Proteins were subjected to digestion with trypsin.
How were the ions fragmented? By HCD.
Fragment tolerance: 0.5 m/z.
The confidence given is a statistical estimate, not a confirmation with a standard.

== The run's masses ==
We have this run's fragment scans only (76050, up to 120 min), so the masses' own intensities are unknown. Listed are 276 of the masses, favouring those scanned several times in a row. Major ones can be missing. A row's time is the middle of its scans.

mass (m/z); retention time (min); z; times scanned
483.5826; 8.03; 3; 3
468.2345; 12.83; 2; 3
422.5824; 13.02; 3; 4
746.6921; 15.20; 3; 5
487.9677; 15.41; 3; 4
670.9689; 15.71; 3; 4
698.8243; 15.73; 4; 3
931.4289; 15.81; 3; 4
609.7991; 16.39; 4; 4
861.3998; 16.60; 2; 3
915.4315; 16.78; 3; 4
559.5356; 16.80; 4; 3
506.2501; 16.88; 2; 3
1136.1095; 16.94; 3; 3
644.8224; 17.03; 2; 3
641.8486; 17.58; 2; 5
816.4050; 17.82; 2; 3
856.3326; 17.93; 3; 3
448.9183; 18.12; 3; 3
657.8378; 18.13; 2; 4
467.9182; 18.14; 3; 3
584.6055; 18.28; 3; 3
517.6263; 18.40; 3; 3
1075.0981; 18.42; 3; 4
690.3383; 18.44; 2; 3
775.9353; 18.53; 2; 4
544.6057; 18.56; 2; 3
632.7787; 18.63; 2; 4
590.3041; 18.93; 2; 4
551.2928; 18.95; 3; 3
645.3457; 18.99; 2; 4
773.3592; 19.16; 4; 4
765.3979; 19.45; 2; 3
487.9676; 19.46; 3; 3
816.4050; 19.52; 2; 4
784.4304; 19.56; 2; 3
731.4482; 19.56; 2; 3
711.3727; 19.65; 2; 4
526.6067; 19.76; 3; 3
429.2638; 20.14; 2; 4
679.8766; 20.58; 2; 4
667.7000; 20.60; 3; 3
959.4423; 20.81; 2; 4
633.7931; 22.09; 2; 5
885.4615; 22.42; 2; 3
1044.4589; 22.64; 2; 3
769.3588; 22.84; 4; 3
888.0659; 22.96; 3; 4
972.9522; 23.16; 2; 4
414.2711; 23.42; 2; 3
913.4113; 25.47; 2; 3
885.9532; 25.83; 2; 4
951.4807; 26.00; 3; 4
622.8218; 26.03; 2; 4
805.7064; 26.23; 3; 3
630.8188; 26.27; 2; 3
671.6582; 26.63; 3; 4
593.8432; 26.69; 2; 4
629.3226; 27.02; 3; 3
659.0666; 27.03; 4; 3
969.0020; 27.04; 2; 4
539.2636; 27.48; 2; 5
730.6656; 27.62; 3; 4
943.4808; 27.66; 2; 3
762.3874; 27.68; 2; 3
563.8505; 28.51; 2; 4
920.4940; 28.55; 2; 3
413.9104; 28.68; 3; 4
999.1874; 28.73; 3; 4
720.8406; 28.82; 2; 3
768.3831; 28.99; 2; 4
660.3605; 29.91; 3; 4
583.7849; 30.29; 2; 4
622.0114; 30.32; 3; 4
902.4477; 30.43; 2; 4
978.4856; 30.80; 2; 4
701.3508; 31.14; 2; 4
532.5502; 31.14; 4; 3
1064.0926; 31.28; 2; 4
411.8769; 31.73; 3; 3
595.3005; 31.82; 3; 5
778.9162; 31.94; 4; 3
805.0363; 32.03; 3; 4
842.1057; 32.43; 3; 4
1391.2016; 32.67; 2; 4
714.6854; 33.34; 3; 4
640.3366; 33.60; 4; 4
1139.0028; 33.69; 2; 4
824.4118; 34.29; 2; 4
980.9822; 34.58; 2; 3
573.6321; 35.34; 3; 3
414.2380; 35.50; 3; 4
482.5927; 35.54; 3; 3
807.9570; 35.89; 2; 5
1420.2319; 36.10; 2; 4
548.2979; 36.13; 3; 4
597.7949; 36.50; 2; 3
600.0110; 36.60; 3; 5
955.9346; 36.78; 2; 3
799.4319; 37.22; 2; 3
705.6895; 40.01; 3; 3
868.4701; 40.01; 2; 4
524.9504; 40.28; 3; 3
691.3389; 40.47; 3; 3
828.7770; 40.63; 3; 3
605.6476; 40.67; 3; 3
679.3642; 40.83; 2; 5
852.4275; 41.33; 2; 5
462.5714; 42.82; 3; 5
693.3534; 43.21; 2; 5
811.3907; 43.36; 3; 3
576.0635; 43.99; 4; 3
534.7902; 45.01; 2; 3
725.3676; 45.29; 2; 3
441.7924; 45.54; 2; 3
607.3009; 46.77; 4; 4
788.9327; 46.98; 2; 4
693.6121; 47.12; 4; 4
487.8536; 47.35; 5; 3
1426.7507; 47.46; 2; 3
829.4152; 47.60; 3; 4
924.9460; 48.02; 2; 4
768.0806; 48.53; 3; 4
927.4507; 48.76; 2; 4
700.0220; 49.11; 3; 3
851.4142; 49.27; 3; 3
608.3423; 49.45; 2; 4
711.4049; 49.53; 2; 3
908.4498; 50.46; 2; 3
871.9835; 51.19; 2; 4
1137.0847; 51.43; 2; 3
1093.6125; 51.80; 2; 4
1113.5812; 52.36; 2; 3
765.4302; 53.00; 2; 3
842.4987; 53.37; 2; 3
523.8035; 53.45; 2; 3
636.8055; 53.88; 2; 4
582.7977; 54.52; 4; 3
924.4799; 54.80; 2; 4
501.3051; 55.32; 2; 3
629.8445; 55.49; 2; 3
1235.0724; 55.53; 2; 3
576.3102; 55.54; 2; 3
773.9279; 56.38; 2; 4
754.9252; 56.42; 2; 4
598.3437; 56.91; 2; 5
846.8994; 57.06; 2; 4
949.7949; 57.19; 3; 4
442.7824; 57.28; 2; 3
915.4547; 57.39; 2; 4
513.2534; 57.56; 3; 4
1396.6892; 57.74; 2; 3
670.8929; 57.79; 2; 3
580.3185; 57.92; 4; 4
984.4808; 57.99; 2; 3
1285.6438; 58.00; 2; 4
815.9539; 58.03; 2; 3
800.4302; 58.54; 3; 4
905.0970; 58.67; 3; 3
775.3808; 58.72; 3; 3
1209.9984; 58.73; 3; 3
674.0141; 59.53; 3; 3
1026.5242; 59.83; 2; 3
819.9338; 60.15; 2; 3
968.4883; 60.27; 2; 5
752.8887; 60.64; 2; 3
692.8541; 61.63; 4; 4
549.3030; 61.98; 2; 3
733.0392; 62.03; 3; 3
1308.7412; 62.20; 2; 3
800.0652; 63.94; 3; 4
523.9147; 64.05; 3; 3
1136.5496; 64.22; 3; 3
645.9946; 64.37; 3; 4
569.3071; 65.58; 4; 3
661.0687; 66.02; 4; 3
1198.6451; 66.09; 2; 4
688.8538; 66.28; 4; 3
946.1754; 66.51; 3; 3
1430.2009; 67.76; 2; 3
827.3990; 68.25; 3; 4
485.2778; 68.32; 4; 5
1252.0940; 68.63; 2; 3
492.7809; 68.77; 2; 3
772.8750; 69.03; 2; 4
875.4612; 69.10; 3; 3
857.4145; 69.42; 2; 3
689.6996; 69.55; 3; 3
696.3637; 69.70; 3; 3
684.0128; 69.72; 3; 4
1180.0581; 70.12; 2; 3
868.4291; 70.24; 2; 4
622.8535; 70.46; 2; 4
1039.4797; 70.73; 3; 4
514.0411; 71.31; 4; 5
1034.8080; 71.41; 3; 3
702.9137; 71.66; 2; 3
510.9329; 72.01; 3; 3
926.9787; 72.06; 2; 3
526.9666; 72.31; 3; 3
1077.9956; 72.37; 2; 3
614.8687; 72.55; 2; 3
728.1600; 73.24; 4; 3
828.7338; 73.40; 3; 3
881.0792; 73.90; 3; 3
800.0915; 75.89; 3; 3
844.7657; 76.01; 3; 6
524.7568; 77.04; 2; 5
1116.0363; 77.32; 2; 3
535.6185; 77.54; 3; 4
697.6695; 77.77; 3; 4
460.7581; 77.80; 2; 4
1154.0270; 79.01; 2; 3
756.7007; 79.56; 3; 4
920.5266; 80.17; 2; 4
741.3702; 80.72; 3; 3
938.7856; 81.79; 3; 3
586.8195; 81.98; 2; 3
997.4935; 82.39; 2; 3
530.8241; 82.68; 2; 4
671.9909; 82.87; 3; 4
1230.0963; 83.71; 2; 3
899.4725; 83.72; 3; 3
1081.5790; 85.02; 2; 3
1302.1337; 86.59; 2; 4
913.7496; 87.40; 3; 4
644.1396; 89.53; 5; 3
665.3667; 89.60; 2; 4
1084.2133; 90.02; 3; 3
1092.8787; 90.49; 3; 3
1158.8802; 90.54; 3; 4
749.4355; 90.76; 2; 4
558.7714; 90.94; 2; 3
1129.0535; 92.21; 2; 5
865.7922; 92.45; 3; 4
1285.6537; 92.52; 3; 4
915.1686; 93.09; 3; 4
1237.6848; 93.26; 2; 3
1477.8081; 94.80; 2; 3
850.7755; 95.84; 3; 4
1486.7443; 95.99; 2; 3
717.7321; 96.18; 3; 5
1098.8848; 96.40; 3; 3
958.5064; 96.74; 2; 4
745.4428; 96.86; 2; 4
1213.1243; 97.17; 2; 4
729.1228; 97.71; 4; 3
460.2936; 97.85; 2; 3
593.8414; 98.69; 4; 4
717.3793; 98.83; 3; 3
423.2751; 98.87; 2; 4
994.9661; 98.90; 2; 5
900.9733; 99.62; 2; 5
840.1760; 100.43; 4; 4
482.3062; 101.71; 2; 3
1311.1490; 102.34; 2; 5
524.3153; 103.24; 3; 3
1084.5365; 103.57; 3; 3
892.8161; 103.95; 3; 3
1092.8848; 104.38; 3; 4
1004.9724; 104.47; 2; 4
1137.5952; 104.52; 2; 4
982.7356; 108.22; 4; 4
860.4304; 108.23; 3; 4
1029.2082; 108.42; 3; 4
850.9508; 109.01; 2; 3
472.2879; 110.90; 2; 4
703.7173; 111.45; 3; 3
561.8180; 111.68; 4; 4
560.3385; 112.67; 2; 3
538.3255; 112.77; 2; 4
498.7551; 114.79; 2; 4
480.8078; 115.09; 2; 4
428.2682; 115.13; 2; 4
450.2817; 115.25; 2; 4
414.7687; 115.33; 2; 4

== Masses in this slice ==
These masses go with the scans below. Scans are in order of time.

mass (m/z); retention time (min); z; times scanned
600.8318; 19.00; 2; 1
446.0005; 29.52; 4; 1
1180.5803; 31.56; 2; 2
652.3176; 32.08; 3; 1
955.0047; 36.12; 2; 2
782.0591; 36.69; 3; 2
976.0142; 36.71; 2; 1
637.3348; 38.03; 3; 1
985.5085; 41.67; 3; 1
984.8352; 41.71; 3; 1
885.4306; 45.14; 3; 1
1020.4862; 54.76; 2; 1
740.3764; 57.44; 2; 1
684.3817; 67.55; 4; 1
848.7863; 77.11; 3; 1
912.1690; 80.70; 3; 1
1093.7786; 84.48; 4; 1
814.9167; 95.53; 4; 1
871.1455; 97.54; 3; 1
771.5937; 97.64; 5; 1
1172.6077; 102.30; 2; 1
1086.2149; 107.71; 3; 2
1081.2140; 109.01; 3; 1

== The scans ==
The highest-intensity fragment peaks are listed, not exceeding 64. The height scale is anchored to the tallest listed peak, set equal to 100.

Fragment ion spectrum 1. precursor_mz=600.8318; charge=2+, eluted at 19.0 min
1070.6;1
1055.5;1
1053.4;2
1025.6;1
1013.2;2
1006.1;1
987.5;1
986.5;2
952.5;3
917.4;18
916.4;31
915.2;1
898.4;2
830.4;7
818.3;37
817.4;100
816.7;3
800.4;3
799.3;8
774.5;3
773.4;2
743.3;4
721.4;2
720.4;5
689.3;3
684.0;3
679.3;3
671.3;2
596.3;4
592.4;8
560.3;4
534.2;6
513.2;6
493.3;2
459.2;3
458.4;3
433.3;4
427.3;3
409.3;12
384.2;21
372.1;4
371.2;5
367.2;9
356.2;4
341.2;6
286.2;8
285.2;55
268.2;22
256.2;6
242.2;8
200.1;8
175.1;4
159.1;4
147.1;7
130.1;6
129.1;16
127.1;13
Best match: RQVQTERQR (0.99)
Peak assignments: y1 175.1; y3 459.2; y5 689.3; y6 817.4; y6^2 409.3; y7 916.4; b2 285.2; b3 384.2; y5-H2O 671.3; y6-H2O 799.3; b2-NH3 268.2; b3-NH3 367.2; b5-NH3 596.3; a1 129.1; a3 356.2; y6 13C 818.3; y7 13C 917.4

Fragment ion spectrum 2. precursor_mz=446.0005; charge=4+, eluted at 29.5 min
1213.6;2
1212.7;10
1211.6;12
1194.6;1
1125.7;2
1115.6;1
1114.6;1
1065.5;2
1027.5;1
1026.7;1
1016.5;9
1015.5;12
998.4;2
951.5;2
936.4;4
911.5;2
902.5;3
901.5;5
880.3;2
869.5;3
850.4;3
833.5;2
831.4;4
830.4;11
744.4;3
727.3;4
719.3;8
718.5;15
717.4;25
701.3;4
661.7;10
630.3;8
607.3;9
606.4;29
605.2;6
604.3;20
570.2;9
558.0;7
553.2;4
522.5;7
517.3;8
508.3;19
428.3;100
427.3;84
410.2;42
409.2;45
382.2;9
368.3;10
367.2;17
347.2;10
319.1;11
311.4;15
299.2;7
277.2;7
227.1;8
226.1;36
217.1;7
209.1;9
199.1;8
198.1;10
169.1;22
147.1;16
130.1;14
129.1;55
Best match: TDKPQPVNALLKEAEK (0.99)
Peak assignments: y1 147.1; y3 347.2; y5 604.3; y6 717.4; y7 830.4; y8 901.5; y9 1015.5; y9^2 508.3; y10 1114.6; y10^2 558.0; y11 1211.6; y11^2 606.4; y14^3 522.5; b2 217.1; b5 570.2; b8 880.3; b9 951.5; y1-H2O 129.1; y9-NH3 998.4; b5-NH3 553.2; b14-H2O^2 744.4; y5 13C 605.2; y8 13C 902.5; y9 13C 1016.5; y11 13C 1212.7

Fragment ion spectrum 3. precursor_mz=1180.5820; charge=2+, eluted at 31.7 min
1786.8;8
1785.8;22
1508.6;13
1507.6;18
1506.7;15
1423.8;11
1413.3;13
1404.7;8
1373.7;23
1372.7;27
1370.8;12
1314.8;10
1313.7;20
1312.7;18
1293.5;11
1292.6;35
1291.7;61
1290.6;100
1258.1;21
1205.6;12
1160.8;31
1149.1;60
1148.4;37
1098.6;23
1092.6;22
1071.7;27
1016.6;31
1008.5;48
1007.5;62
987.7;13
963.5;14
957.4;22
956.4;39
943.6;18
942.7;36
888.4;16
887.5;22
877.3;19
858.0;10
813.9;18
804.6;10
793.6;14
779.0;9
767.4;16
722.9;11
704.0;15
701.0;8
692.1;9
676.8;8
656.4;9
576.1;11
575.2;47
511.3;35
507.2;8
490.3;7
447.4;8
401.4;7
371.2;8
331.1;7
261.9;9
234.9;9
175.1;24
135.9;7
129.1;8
Best match: IETGVRQGDEVSVHYDPM(ox)IAK (0.90)
Peak assignments: y3 331.1; y5 575.2; y12 1404.7; b4 401.4; b6 656.4; b9 956.4; b13 1370.8; b14 1507.6; b16 1785.8; y1-H2O 129.1; b7-NH3 767.4; Imm-Y 135.9; y5 13C 576.1; b9 13C 957.4; b14 13C 1508.6; b16 13C 1786.8

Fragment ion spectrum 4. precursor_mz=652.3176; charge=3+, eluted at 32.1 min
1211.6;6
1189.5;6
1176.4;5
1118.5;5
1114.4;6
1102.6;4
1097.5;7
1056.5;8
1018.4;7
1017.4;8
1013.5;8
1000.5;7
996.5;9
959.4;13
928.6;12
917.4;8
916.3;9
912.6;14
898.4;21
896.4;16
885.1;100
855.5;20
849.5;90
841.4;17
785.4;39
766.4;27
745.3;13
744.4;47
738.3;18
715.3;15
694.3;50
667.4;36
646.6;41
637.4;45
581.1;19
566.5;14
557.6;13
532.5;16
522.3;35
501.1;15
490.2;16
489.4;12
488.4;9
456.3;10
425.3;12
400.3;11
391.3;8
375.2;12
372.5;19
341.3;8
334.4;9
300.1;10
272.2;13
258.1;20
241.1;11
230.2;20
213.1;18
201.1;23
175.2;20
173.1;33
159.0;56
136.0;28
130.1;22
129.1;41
Best match: WAKEREAGEGFGDFTVR (0.99)
Peak assignments: y1 175.2; y3 375.2; y4 522.3; y5 637.4; y6 694.3; y8 898.4; y14^2 785.4; y15^2 849.5; y16^2 885.1; b10 1114.4; b10^3 372.5; b10-NH3 1097.5; a2 230.2; b2 or b4^2 258.1; y7 or b15^2 841.4; p-H2O^3 646.6; Imm-W 159.0

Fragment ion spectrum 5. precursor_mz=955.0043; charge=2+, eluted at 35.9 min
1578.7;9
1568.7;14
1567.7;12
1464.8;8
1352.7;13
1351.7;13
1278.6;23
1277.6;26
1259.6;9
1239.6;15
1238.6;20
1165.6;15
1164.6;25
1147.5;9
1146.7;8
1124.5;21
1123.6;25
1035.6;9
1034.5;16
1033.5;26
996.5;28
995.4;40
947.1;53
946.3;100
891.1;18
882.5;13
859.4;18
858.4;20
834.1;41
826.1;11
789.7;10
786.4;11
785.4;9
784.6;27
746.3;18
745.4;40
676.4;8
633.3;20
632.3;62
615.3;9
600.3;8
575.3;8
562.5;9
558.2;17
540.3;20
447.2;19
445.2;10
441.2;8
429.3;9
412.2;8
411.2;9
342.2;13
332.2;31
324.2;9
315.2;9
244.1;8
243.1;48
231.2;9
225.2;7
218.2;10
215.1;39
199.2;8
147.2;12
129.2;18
Best match: EIVSELDKHIIGQDNAK (0.99)
Peak assignments: y1 147.2; y2 218.2; y3 332.2; y4 447.2; y5 575.3; y6 632.3; y7 745.4; y8 858.4; y9 995.4; y10 1123.6; y10^2 562.5; y11 1238.6; y12 1351.7; y12^2 676.4; y14 1567.7; y14^2 784.6; y15^2 834.1; b2 243.1; b3 342.2; b4 429.3; b5 558.2; b7 786.4; b10 1164.6; b11 1277.6; y1-H2O 129.2; y3-NH3 315.2; y6-NH3 615.3; b2-H2O 225.2; b3-H2O 324.2; b4-H2O 411.2; b5-H2O 540.3; b9-H2O 1033.5; b10-H2O 1146.7; b10-NH3 1147.5; b11-H2O 1259.6; a2 215.1; p-H2O^2 946.3; y6 13C 633.3; y7 13C 746.3; y9 13C 996.5; y10 13C 1124.5; b10 13C 1165.6; y11 13C 1239.6; b11 13C 1278.6; y12 13C 1352.7; y14 13C 1568.7

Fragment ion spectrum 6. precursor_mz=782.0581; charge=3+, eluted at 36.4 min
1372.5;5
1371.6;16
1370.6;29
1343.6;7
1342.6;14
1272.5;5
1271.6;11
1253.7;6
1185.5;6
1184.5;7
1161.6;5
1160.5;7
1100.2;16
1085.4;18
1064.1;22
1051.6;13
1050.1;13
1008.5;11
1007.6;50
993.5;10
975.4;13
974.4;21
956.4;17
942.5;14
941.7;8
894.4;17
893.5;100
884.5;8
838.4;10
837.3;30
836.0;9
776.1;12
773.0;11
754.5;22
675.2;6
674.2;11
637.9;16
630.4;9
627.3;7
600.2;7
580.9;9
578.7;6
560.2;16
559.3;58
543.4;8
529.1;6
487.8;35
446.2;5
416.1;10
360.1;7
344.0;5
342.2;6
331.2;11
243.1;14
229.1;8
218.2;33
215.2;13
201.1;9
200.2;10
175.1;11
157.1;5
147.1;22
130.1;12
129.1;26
Relative to scan 3, the neutral mass is about 16.00 Da lighter. The peaks in common include scan 3's b9, b13 and y3. Moved by the same mass: scan 3's y5 to 559.3.
Best match: IETGVRQGDEVSVHYDPMIAK (0.99)
Peak assignments: y1 147.1; y2 218.2; y3 331.2; y5 559.3; y6 674.2; y7 837.3; y8 974.4; y8^2 487.8; y10 1160.5; y10^2 580.9; y11^2 630.4; y19^2 1051.6; b2 243.1; b3 344.0; b9 956.4; b10 1085.4; b10^2 543.4; b11 1184.5; b12 1271.6; b13 1370.6; b14^2 754.5; b16^2 893.5; b18^2 1007.6; b19^2 1064.1; y1-H2O 129.1; b12-H2O 1253.7; b12-H2O^2 627.3; b16-H2O^2 884.5; a2 215.2; b15^2 or y15-H2O^2 836.0; p-H2O^3 776.1; y5 13C 560.2; y6 13C 675.2; y7 13C 838.4; y8 13C 975.4; y10 13C 1161.6; b11 13C 1185.5; b12 13C 1272.5; b13 13C 1371.6

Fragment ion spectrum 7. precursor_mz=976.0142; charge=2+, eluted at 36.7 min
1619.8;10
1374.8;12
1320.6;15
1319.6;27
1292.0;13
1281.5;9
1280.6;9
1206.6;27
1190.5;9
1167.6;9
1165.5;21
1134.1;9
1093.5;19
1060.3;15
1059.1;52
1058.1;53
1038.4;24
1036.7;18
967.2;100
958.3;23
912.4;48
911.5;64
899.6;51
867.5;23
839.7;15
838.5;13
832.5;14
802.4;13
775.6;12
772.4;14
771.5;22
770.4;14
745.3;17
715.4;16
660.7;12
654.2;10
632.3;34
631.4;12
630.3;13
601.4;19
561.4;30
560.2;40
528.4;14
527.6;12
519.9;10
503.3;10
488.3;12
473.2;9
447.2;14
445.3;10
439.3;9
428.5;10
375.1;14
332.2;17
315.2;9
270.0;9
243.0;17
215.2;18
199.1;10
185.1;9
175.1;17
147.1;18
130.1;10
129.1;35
Relative to scan 5, the neutral mass is about 42.02 Da heavier. The peaks in common include that scan's b2, y1, y3, y4, y6 and y7. Moved by the same mass: that scan's b10 to 1206.6, b11 to 1319.6, y10 to 1165.5, y11 to 1280.6.
Best match: EIVSELDK(ac)HIIGQDNAK (0.85); alternatively something unlisted (0.15)
Peak assignments: y1 147.1; y3 332.2; y4 447.2; y6 632.3; y7 745.3; y10 1165.5; y11 1280.6; y16^2 911.5; b2 243.0; b9 1093.5; b10 1206.6; b11 1319.6; b14 1619.8; b15^2 867.5; y1-H2O 129.1; y3-NH3 315.2; a2 215.2; p-H2O^2 967.2; y11 13C 1281.5; b11 13C 1320.6

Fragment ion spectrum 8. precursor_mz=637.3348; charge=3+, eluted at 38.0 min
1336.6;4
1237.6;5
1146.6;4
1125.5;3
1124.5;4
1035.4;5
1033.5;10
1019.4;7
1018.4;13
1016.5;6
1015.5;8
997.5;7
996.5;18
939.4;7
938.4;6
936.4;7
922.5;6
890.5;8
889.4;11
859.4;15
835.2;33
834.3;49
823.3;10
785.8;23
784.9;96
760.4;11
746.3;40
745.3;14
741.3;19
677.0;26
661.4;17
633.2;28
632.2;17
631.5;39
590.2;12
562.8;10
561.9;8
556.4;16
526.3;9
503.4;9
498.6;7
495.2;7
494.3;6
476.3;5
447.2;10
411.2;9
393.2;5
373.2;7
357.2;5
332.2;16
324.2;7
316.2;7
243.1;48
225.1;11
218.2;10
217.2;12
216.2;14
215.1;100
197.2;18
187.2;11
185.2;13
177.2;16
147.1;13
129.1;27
Relative to scan 5, this peptide measures about 0.99 Da heavier. The peaks in common include scan 5's b2, y1, y3, y4, y10^2, y14^2 and y15^2.
Best match: EIVSELDKHIIGQ(deam)DNAK (0.90)
Peak assignments: y1 147.1; y3 332.2; y4 447.2; y6 633.2; y7 746.3; y8 859.4; y9 996.5; y9^2 498.6; y10 1124.5; y10^2 562.8; y12^2 677.0; y13^2 741.3; y14^2 784.9; y15^2 834.3; b2 243.1; b9^2 526.3; y1-H2O 129.1; b2-H2O 225.1; b3-H2O 324.2; b4-H2O 411.2; b10-H2O 1146.6; a2 215.1; p-H2O^3 631.5; y9 13C 997.5; y10 13C 1125.5

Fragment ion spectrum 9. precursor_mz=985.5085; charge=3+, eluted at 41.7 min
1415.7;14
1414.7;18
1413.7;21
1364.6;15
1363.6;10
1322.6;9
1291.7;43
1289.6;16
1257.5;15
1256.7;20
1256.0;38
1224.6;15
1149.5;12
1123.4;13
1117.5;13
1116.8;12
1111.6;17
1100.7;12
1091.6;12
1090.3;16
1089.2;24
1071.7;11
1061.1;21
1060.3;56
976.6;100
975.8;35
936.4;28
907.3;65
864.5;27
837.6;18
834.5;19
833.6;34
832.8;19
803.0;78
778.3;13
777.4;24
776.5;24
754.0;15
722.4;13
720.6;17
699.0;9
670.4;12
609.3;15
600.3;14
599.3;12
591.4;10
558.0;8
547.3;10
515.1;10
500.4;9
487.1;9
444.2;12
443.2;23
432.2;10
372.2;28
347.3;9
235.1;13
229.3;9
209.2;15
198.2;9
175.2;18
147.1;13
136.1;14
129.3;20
Best match: YAHAGGYNPPIVVIHGNQVKDLPDSYK at M+2 (0.60); alternatively YAHAGGYNPPIVVIHGN(deam)QVKDLPDSYK at M+1 (0.25); alternatively YAHAGGYNPPIVVIHGNQ(deam)VKDLPDSYK at M+1 (0.10)
The 1 Da shift has two readings: isotope or deamidation.
Peak assignments, taking the likeliest candidate: y1 147.1; y5 609.3; y6 722.4; y7 837.6; y12 1363.6; y19^2 1060.3; y20^2 1117.5; y23^2 1256.0; b2 235.1; b3 372.2; b4 443.2; b5 500.4; b7 720.6; b10^2 515.1; b13^2 670.4; b25^2 1322.6; y1-H2O 129.3; y5-H2O 591.4; Imm-Y 136.1

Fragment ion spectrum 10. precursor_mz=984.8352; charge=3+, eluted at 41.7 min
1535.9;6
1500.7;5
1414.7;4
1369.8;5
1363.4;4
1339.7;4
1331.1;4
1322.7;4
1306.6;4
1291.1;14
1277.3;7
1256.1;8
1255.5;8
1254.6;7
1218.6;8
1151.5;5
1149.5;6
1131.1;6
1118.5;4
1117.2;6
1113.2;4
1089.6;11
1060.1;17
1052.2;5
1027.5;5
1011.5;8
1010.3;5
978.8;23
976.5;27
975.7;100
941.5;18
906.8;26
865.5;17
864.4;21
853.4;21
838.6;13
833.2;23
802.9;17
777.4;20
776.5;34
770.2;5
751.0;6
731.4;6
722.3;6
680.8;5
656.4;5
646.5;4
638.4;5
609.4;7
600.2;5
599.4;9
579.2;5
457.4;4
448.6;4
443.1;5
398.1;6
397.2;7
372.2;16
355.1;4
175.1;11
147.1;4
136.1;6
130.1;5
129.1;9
Best match: YAHAGGYNPPIVVIHGNQVKDLPDSYK (0.99)
Peak assignments: y1 147.1; y3 397.2; y5 609.4; y6 722.3; y11 1306.6; y13 1500.7; y13^2 751.0; y18^2 1011.5; y19^2 1060.1; y20^2 1117.2; y23^2 1256.1; y24^2 1291.1; b3 372.2; b4 443.1; b13 1339.7; y1-H2O 129.1; b22-NH3^3 or b22-H2O^3 776.5; y16^2 or y25^3 906.8; y22-H2O^2 or y22-NH3^2 1218.6; p-H2O^3 978.8

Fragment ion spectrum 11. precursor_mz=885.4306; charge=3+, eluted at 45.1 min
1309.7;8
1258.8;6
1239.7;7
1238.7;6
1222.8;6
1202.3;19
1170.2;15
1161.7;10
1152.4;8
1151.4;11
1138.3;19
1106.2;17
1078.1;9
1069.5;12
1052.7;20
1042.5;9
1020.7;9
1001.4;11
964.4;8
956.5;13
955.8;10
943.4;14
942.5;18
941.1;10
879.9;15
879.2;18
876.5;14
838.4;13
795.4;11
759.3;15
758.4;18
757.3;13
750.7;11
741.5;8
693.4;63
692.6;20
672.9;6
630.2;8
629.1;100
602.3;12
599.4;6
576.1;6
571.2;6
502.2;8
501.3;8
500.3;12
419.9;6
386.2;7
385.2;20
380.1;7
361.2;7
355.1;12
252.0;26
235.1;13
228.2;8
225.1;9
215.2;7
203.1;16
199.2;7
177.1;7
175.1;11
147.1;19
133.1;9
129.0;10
Best match: HSQVFSTAEDN(deam)QSAVTIHVLQGER (0.50); alternatively HSQVFSTAEDNQ(deam)SAVTIHVLQGER (0.30); alternatively HSQVFSTAEDNQSAVTIHVLQGER at M+1 (0.15)
Peak assignments, taking the likeliest candidate: y1 175.1; y3 361.2; y5 602.3; y7 838.4; y7^2 419.9; y9 1052.7; y11 1222.8; y12 1309.7; b2 225.1; b3^2 177.1; b5 599.4; y21^2 or y10 1151.4

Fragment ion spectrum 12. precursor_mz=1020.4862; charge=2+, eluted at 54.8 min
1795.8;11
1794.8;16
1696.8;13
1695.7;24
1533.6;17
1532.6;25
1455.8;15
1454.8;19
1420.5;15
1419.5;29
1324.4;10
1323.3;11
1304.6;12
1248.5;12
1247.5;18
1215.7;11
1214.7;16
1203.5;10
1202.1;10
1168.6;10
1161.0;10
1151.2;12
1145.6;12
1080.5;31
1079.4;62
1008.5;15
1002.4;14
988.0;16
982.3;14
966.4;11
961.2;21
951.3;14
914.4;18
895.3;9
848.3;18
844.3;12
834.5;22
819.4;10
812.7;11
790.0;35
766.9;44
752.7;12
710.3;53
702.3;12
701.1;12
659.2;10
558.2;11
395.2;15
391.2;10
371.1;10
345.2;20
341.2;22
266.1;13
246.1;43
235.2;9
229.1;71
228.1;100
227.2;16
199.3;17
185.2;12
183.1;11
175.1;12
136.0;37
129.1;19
Best match: LAGEGEAGEHGAPAGDLYVQV (0.99)
Peak assignments: y2 246.1; y3 345.2; b2 185.2; b4 371.1; b10 951.3; b11 1008.5; b12 1079.4; b14 1247.5; b15 1304.6; b16 1419.5; b16^2 710.3; b17 1532.6; b17^2 766.9; b18 1695.7; b18^2 848.3; b19 1794.8; y2-H2O 228.1; Imm-Y 136.0; b12 13C 1080.5; b14 13C 1248.5; b16 13C 1420.5; b17 13C 1533.6; b18 13C 1696.8; b19 13C 1795.8

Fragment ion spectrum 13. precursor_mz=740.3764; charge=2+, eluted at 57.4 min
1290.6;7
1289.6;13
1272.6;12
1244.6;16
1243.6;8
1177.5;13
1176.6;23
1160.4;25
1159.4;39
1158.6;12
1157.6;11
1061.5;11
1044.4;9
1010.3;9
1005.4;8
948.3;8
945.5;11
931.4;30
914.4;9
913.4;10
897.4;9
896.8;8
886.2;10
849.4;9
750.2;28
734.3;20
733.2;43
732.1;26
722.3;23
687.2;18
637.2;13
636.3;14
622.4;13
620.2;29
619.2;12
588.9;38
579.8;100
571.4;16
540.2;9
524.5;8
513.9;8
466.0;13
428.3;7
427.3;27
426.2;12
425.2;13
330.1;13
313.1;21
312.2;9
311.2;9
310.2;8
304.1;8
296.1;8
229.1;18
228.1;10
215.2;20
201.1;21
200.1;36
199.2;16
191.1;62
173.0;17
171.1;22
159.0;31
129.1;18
Best match: QAQDGHLPTLDLTA (0.99)
Peak assignments: y2 191.1; y3 304.1; b2 200.1; b7 750.2; b9 948.3; b10 1061.5; b11 1176.6; b11^2 588.9; b12 1289.6; y2-H2O 173.0; b3-H2O 310.2; b3-NH3 311.2; b4-H2O 425.2; b6-H2O 619.2; b6-NH3 620.2; b9-NH3 931.4; b11-H2O 1158.6; b11-NH3 1159.4; b12-NH3 1272.6; b11-NH3 13C 1160.4; b11 13C 1177.5; b12 13C 1290.6

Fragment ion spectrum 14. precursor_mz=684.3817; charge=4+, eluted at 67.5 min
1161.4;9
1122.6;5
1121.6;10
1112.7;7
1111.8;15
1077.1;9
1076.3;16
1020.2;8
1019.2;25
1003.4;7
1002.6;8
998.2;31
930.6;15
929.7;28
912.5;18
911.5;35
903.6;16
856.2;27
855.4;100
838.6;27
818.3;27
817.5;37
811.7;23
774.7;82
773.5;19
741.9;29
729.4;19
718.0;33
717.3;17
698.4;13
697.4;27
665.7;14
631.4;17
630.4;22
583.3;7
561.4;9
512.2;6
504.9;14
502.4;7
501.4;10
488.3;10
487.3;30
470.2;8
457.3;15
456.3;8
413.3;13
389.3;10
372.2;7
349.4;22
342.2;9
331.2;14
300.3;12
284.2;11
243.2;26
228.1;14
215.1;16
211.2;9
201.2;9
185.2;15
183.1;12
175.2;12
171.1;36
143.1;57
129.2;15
Best match: unidentified

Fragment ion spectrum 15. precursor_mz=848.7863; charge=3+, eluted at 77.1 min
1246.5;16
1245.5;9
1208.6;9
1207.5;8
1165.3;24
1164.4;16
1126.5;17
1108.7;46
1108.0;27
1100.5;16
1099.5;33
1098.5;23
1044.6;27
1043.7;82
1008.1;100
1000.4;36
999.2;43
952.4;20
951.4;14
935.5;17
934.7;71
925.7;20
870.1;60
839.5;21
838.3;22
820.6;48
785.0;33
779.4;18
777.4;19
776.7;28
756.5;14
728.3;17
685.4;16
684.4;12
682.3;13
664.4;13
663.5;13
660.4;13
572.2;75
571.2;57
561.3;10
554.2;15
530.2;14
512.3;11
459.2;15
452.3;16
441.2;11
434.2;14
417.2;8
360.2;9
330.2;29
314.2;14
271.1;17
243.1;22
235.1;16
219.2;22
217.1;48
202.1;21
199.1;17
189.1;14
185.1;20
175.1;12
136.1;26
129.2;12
Best match: SELEAFEVALENVRPTVEVK(ac)SR (0.80); alternatively something unlisted (0.20)
Peak assignments: y1 175.1; y5 660.4; y11^2 664.4; y12^2 728.3; y13^2 785.0; y14^2 820.6; y15^2 870.1; y16^2 934.7; y17^2 1008.1; y18^2 1043.7; y19^2 1108.0; b2 217.1; b3 330.2; b4 459.2; b5 530.2; b2-H2O 199.1; b4-H2O 441.2; b5-H2O 512.3; a2 189.1

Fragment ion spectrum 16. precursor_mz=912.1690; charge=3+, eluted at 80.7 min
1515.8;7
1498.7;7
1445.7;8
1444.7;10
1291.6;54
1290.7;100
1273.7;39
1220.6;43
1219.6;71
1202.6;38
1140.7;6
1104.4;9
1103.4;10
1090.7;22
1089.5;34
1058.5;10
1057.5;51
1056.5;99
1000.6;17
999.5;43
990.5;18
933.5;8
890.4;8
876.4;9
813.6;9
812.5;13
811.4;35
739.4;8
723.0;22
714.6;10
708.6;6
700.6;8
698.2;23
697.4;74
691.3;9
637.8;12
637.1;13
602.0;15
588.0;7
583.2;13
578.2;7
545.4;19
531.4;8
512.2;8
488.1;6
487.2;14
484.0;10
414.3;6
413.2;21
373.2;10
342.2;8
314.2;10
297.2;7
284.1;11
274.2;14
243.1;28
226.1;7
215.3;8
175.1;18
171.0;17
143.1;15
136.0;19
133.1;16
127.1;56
Best match: AVLEVAGVHNVLAK(carb)AYGSTNPINVVR (0.90)
Peak assignments: y1 175.1; y2 274.2; y3 373.2; y4 487.2; y6 697.4; y7 811.4; y9 999.5; y10 1056.5; y11 1219.6; y12 1290.7; b2 171.0; b3 284.1; b4 413.2; b5 512.2; b6 583.2; b8 739.4; b9 876.4; b10 990.5; b11 1089.5; b11^2 545.4; b12 1202.6; b12^2 602.0; b13 1273.7; b13^2 637.8; b14^2 723.0; b15 1515.8; b15-NH3 1498.7; a2 143.1; b14 or y13-NH3 1444.7; Imm-Y 136.0; b4 13C 414.3; y4 13C 488.1; y6 13C 698.2; y7 13C 812.5; y9 13C 1000.6; y10 13C 1057.5; b11 13C 1090.7; y11 13C 1220.6; y12 13C 1291.6

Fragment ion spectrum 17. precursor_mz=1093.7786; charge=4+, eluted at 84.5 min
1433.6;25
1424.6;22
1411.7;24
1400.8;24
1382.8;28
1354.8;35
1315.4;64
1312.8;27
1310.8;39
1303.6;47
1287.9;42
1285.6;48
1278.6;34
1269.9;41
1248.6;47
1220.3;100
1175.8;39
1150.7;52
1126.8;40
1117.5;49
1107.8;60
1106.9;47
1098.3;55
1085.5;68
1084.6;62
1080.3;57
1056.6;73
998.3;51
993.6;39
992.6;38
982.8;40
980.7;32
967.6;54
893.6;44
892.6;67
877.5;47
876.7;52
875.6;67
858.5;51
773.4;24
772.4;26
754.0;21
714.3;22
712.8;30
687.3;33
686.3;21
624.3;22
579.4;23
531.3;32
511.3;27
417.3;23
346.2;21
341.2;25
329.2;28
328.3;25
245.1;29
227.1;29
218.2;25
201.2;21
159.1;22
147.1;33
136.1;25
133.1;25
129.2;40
Best match: VLGTGEKPAWHFTPDVTAGFTPEPSPFEQMSQEELNAQAK (0.90)
Peak assignments: y1 147.1; y2 218.2; y3 346.2; y4 417.3; y5 531.3; y10 1117.5; y11 1248.6; y17^2 967.6; b13 1424.6; b13^2 712.8; b20^2 1056.6; b21^2 1106.9; b23^2 1220.3; y1-H2O 129.2; y2-NH3 201.2; y3-H2O 328.3; y3-NH3 329.2; y15^2 or b25^3 875.6; Imm-W 159.1

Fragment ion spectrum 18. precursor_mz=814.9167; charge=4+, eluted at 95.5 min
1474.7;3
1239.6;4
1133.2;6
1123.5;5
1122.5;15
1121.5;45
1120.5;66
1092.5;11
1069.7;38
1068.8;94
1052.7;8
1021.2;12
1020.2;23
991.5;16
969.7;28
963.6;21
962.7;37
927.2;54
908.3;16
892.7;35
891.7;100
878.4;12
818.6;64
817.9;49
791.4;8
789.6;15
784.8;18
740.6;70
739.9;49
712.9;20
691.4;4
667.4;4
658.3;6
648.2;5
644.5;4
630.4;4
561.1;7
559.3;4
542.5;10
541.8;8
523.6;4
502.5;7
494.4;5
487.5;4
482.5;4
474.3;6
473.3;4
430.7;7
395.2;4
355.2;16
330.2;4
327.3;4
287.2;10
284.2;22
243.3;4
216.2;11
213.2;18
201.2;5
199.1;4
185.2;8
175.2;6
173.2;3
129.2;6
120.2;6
Best match: VGDK(carb)TTFSLEPDAAFGVPSPDLIQYFSRR (0.75); alternatively something unlisted (0.25)
Peak assignments: y1 175.2; y7 969.7; y8^2 541.8; y11^2 691.4; y12^2 739.9; y13^2 789.6; y14^2 817.9; y15^2 891.7; y16^2 927.2; y17^2 962.7; y18^2 1020.2; y19^2 1068.8; y19^3 712.9; y20^2 1133.2; b12^2 667.4; b4-H2O^2 213.2; a2 129.2; Imm-F 120.2

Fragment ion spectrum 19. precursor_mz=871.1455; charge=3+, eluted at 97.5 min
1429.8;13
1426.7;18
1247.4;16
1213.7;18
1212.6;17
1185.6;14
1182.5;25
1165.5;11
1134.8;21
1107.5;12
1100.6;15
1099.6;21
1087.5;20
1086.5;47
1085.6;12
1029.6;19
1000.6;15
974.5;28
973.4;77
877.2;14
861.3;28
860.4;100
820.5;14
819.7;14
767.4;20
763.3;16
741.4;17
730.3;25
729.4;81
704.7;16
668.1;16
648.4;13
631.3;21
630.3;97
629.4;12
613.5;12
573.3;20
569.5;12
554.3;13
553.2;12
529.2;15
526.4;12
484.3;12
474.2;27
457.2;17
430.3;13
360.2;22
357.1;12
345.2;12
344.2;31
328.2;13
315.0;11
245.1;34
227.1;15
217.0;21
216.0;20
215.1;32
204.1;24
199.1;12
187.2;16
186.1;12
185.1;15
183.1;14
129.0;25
Best match: VDEPLNVEGKTPFVILMVGVNGVGK (0.99)
Peak assignments: y2 204.1; y4 360.2; y5 474.2; y6 573.3; y7 630.3; y8 729.4; y9 860.4; y10 973.4; y11 1086.5; y12 1185.6; y14 1429.8; y20^2 1029.6; y22^2 1134.8; b2 215.1; b3 344.2; b5 554.3; b7 767.4; b11 1182.5; b13 1426.7; b14^2 763.3; y1-H2O 129.0; b11-NH3 1165.5; y7 13C 631.3; y8 13C 730.3; y9 13C 861.3; y10 13C 974.5; y11 13C 1087.5

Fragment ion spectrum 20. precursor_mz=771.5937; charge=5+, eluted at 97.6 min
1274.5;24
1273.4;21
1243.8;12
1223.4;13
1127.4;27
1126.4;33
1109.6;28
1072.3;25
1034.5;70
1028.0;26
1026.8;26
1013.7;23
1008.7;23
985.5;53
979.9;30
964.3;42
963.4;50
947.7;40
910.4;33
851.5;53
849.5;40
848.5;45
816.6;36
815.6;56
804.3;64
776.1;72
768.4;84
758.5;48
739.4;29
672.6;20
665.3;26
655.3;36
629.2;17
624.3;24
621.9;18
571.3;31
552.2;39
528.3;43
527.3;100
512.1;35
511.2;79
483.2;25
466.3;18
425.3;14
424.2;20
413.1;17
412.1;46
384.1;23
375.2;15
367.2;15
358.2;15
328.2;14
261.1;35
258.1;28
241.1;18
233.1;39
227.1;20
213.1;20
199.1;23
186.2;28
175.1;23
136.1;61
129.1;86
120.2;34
Best match: QEGNVILFIDELHTMVGAGKADGAMDAGNMLKPALAR (0.90)
Peak assignments: y1 175.1; y5 527.3; y6 655.3; y6^2 328.2; y7 768.4; y9 1013.7; y11^2 571.3; y15^2 758.5; y17^2 851.5; y20^2 979.9; y21^3 672.6; y29^3 985.5; y30^3 1034.5; y32^3 1109.6; b2 258.1; b2-NH3 241.1; y4-H2O or b4-NH3 412.1; y28^3 or b28^3 947.7; Imm-F 120.2; y5 13C 528.3

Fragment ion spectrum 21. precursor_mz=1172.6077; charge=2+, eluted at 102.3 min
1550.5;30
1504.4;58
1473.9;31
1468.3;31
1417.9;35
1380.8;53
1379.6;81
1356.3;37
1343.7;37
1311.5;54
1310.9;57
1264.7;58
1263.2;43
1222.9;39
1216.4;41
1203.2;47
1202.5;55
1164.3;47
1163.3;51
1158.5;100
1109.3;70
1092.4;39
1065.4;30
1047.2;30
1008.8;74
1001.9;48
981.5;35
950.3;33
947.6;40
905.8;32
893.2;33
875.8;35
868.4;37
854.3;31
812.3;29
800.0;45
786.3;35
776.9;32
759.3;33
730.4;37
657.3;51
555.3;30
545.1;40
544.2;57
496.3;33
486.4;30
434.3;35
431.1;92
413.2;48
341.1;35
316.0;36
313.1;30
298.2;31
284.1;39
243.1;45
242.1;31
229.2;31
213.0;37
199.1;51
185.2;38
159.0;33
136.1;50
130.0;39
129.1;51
Best match: none found

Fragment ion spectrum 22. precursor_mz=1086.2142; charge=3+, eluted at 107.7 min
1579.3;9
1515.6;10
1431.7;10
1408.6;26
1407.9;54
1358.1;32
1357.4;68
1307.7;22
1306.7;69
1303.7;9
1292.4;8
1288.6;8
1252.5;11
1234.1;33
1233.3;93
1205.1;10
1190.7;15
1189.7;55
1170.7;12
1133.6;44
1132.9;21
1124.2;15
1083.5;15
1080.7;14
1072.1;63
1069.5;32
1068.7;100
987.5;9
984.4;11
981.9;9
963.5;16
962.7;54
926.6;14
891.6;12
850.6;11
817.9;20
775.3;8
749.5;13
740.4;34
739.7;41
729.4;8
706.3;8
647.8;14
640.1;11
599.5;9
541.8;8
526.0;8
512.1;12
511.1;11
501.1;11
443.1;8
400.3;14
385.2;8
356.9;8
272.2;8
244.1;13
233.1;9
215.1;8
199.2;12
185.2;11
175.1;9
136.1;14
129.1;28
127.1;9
Best match: VGDK(carb)TTFSLEPDAAFGVPSPDLIQYFSRR (0.90)
Peak assignments: y1 175.1; y8^2 541.8; y9^2 599.5; y10^2 647.8; y14^2 817.9; y15^2 891.6; y17^2 962.7; y19^2 1068.7; y20^2 1132.9; y21^2 1189.7; y22^2 1233.3; y23^2 1306.7; y24^2 1357.4; y25^2 1407.9; y28^2 1579.3; b3 272.2; b4 443.1; b19^2 981.9; y3-H2O 400.3; y20-H2O^2 1124.2; b7-NH3 775.3; b14-H2O^2 729.4; a2 129.1; a3 244.1; Imm-Y 136.1

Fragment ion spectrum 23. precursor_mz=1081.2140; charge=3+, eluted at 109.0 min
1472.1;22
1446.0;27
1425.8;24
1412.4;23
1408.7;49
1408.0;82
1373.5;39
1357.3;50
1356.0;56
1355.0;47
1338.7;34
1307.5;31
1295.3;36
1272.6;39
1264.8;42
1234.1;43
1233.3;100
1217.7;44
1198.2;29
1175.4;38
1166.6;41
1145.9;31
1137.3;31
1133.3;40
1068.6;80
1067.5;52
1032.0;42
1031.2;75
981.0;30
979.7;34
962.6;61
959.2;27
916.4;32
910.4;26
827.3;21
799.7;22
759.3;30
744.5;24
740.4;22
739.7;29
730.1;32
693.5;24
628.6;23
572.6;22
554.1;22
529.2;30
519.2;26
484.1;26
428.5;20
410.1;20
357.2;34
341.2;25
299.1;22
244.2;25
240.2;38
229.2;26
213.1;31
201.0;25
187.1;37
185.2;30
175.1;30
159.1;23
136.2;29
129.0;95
Best match: (fo)-VGDKTTFSLEPDAAFGVPSPDLIQYFSRR (0.35); alternatively something unlisted (0.65)
Peak assignments: y1 175.1; y17^2 962.6; y19^2 1068.6; y20^2 1133.3; y22^2 1233.3; y24^2 1357.3; y25^2 1408.0; y26^2 1472.1; b2 185.2; b5 529.2; b10^2 554.1; b22^2 1137.3; b4-H2O 410.1; b7-H2O 759.3; Imm-Y 136.2

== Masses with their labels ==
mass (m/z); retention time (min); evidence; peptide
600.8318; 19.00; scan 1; RQVQTERQR
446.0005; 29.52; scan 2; TDKPQPVNALLKEAEK
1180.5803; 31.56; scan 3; IETGVRQGDEVSVHYDPM(ox)IAK
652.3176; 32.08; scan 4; WAKEREAGEGFGDFTVR
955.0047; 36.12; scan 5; EIVSELDKHIIGQDNAK
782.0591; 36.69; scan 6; IETGVRQGDEVSVHYDPMIAK
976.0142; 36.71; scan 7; EIVSELDK(ac)HIIGQDNAK
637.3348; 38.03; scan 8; EIVSELDKHIIGQ(deam)DNAK
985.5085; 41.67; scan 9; YAHAGGYNPPIVVIHGNQVKDLPDSYK at M+2 (uncertain)
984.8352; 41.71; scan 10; YAHAGGYNPPIVVIHGNQVKDLPDSYK
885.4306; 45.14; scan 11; HSQVFSTAEDN(deam)QSAVTIHVLQGER (modification uncertain)
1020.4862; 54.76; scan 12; LAGEGEAGEHGAPAGDLYVQV
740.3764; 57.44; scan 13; QAQDGHLPTLDLTA
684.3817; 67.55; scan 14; unknown
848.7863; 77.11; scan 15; SELEAFEVALENVRPTVEVK(ac)SR (uncertain)
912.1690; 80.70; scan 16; AVLEVAGVHNVLAK(carb)AYGSTNPINVVR
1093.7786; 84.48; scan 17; VLGTGEKPAWHFTPDVTAGFTPEPSPFEQMSQEELNAQAK
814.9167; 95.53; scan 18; VGDK(carb)TTFSLEPDAAFGVPSPDLIQYFSRR (uncertain)
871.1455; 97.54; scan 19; VDEPLNVEGKTPFVILMVGVNGVGK
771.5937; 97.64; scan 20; QEGNVILFIDELHTMVGAGKADGAMDAGNMLKPALAR
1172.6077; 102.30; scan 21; unknown
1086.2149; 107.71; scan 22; VGDK(carb)TTFSLEPDAAFGVPSPDLIQYFSRR
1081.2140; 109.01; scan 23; (fo)-VGDKTTFSLEPDAAFGVPSPDLIQYFSRR (only a guess)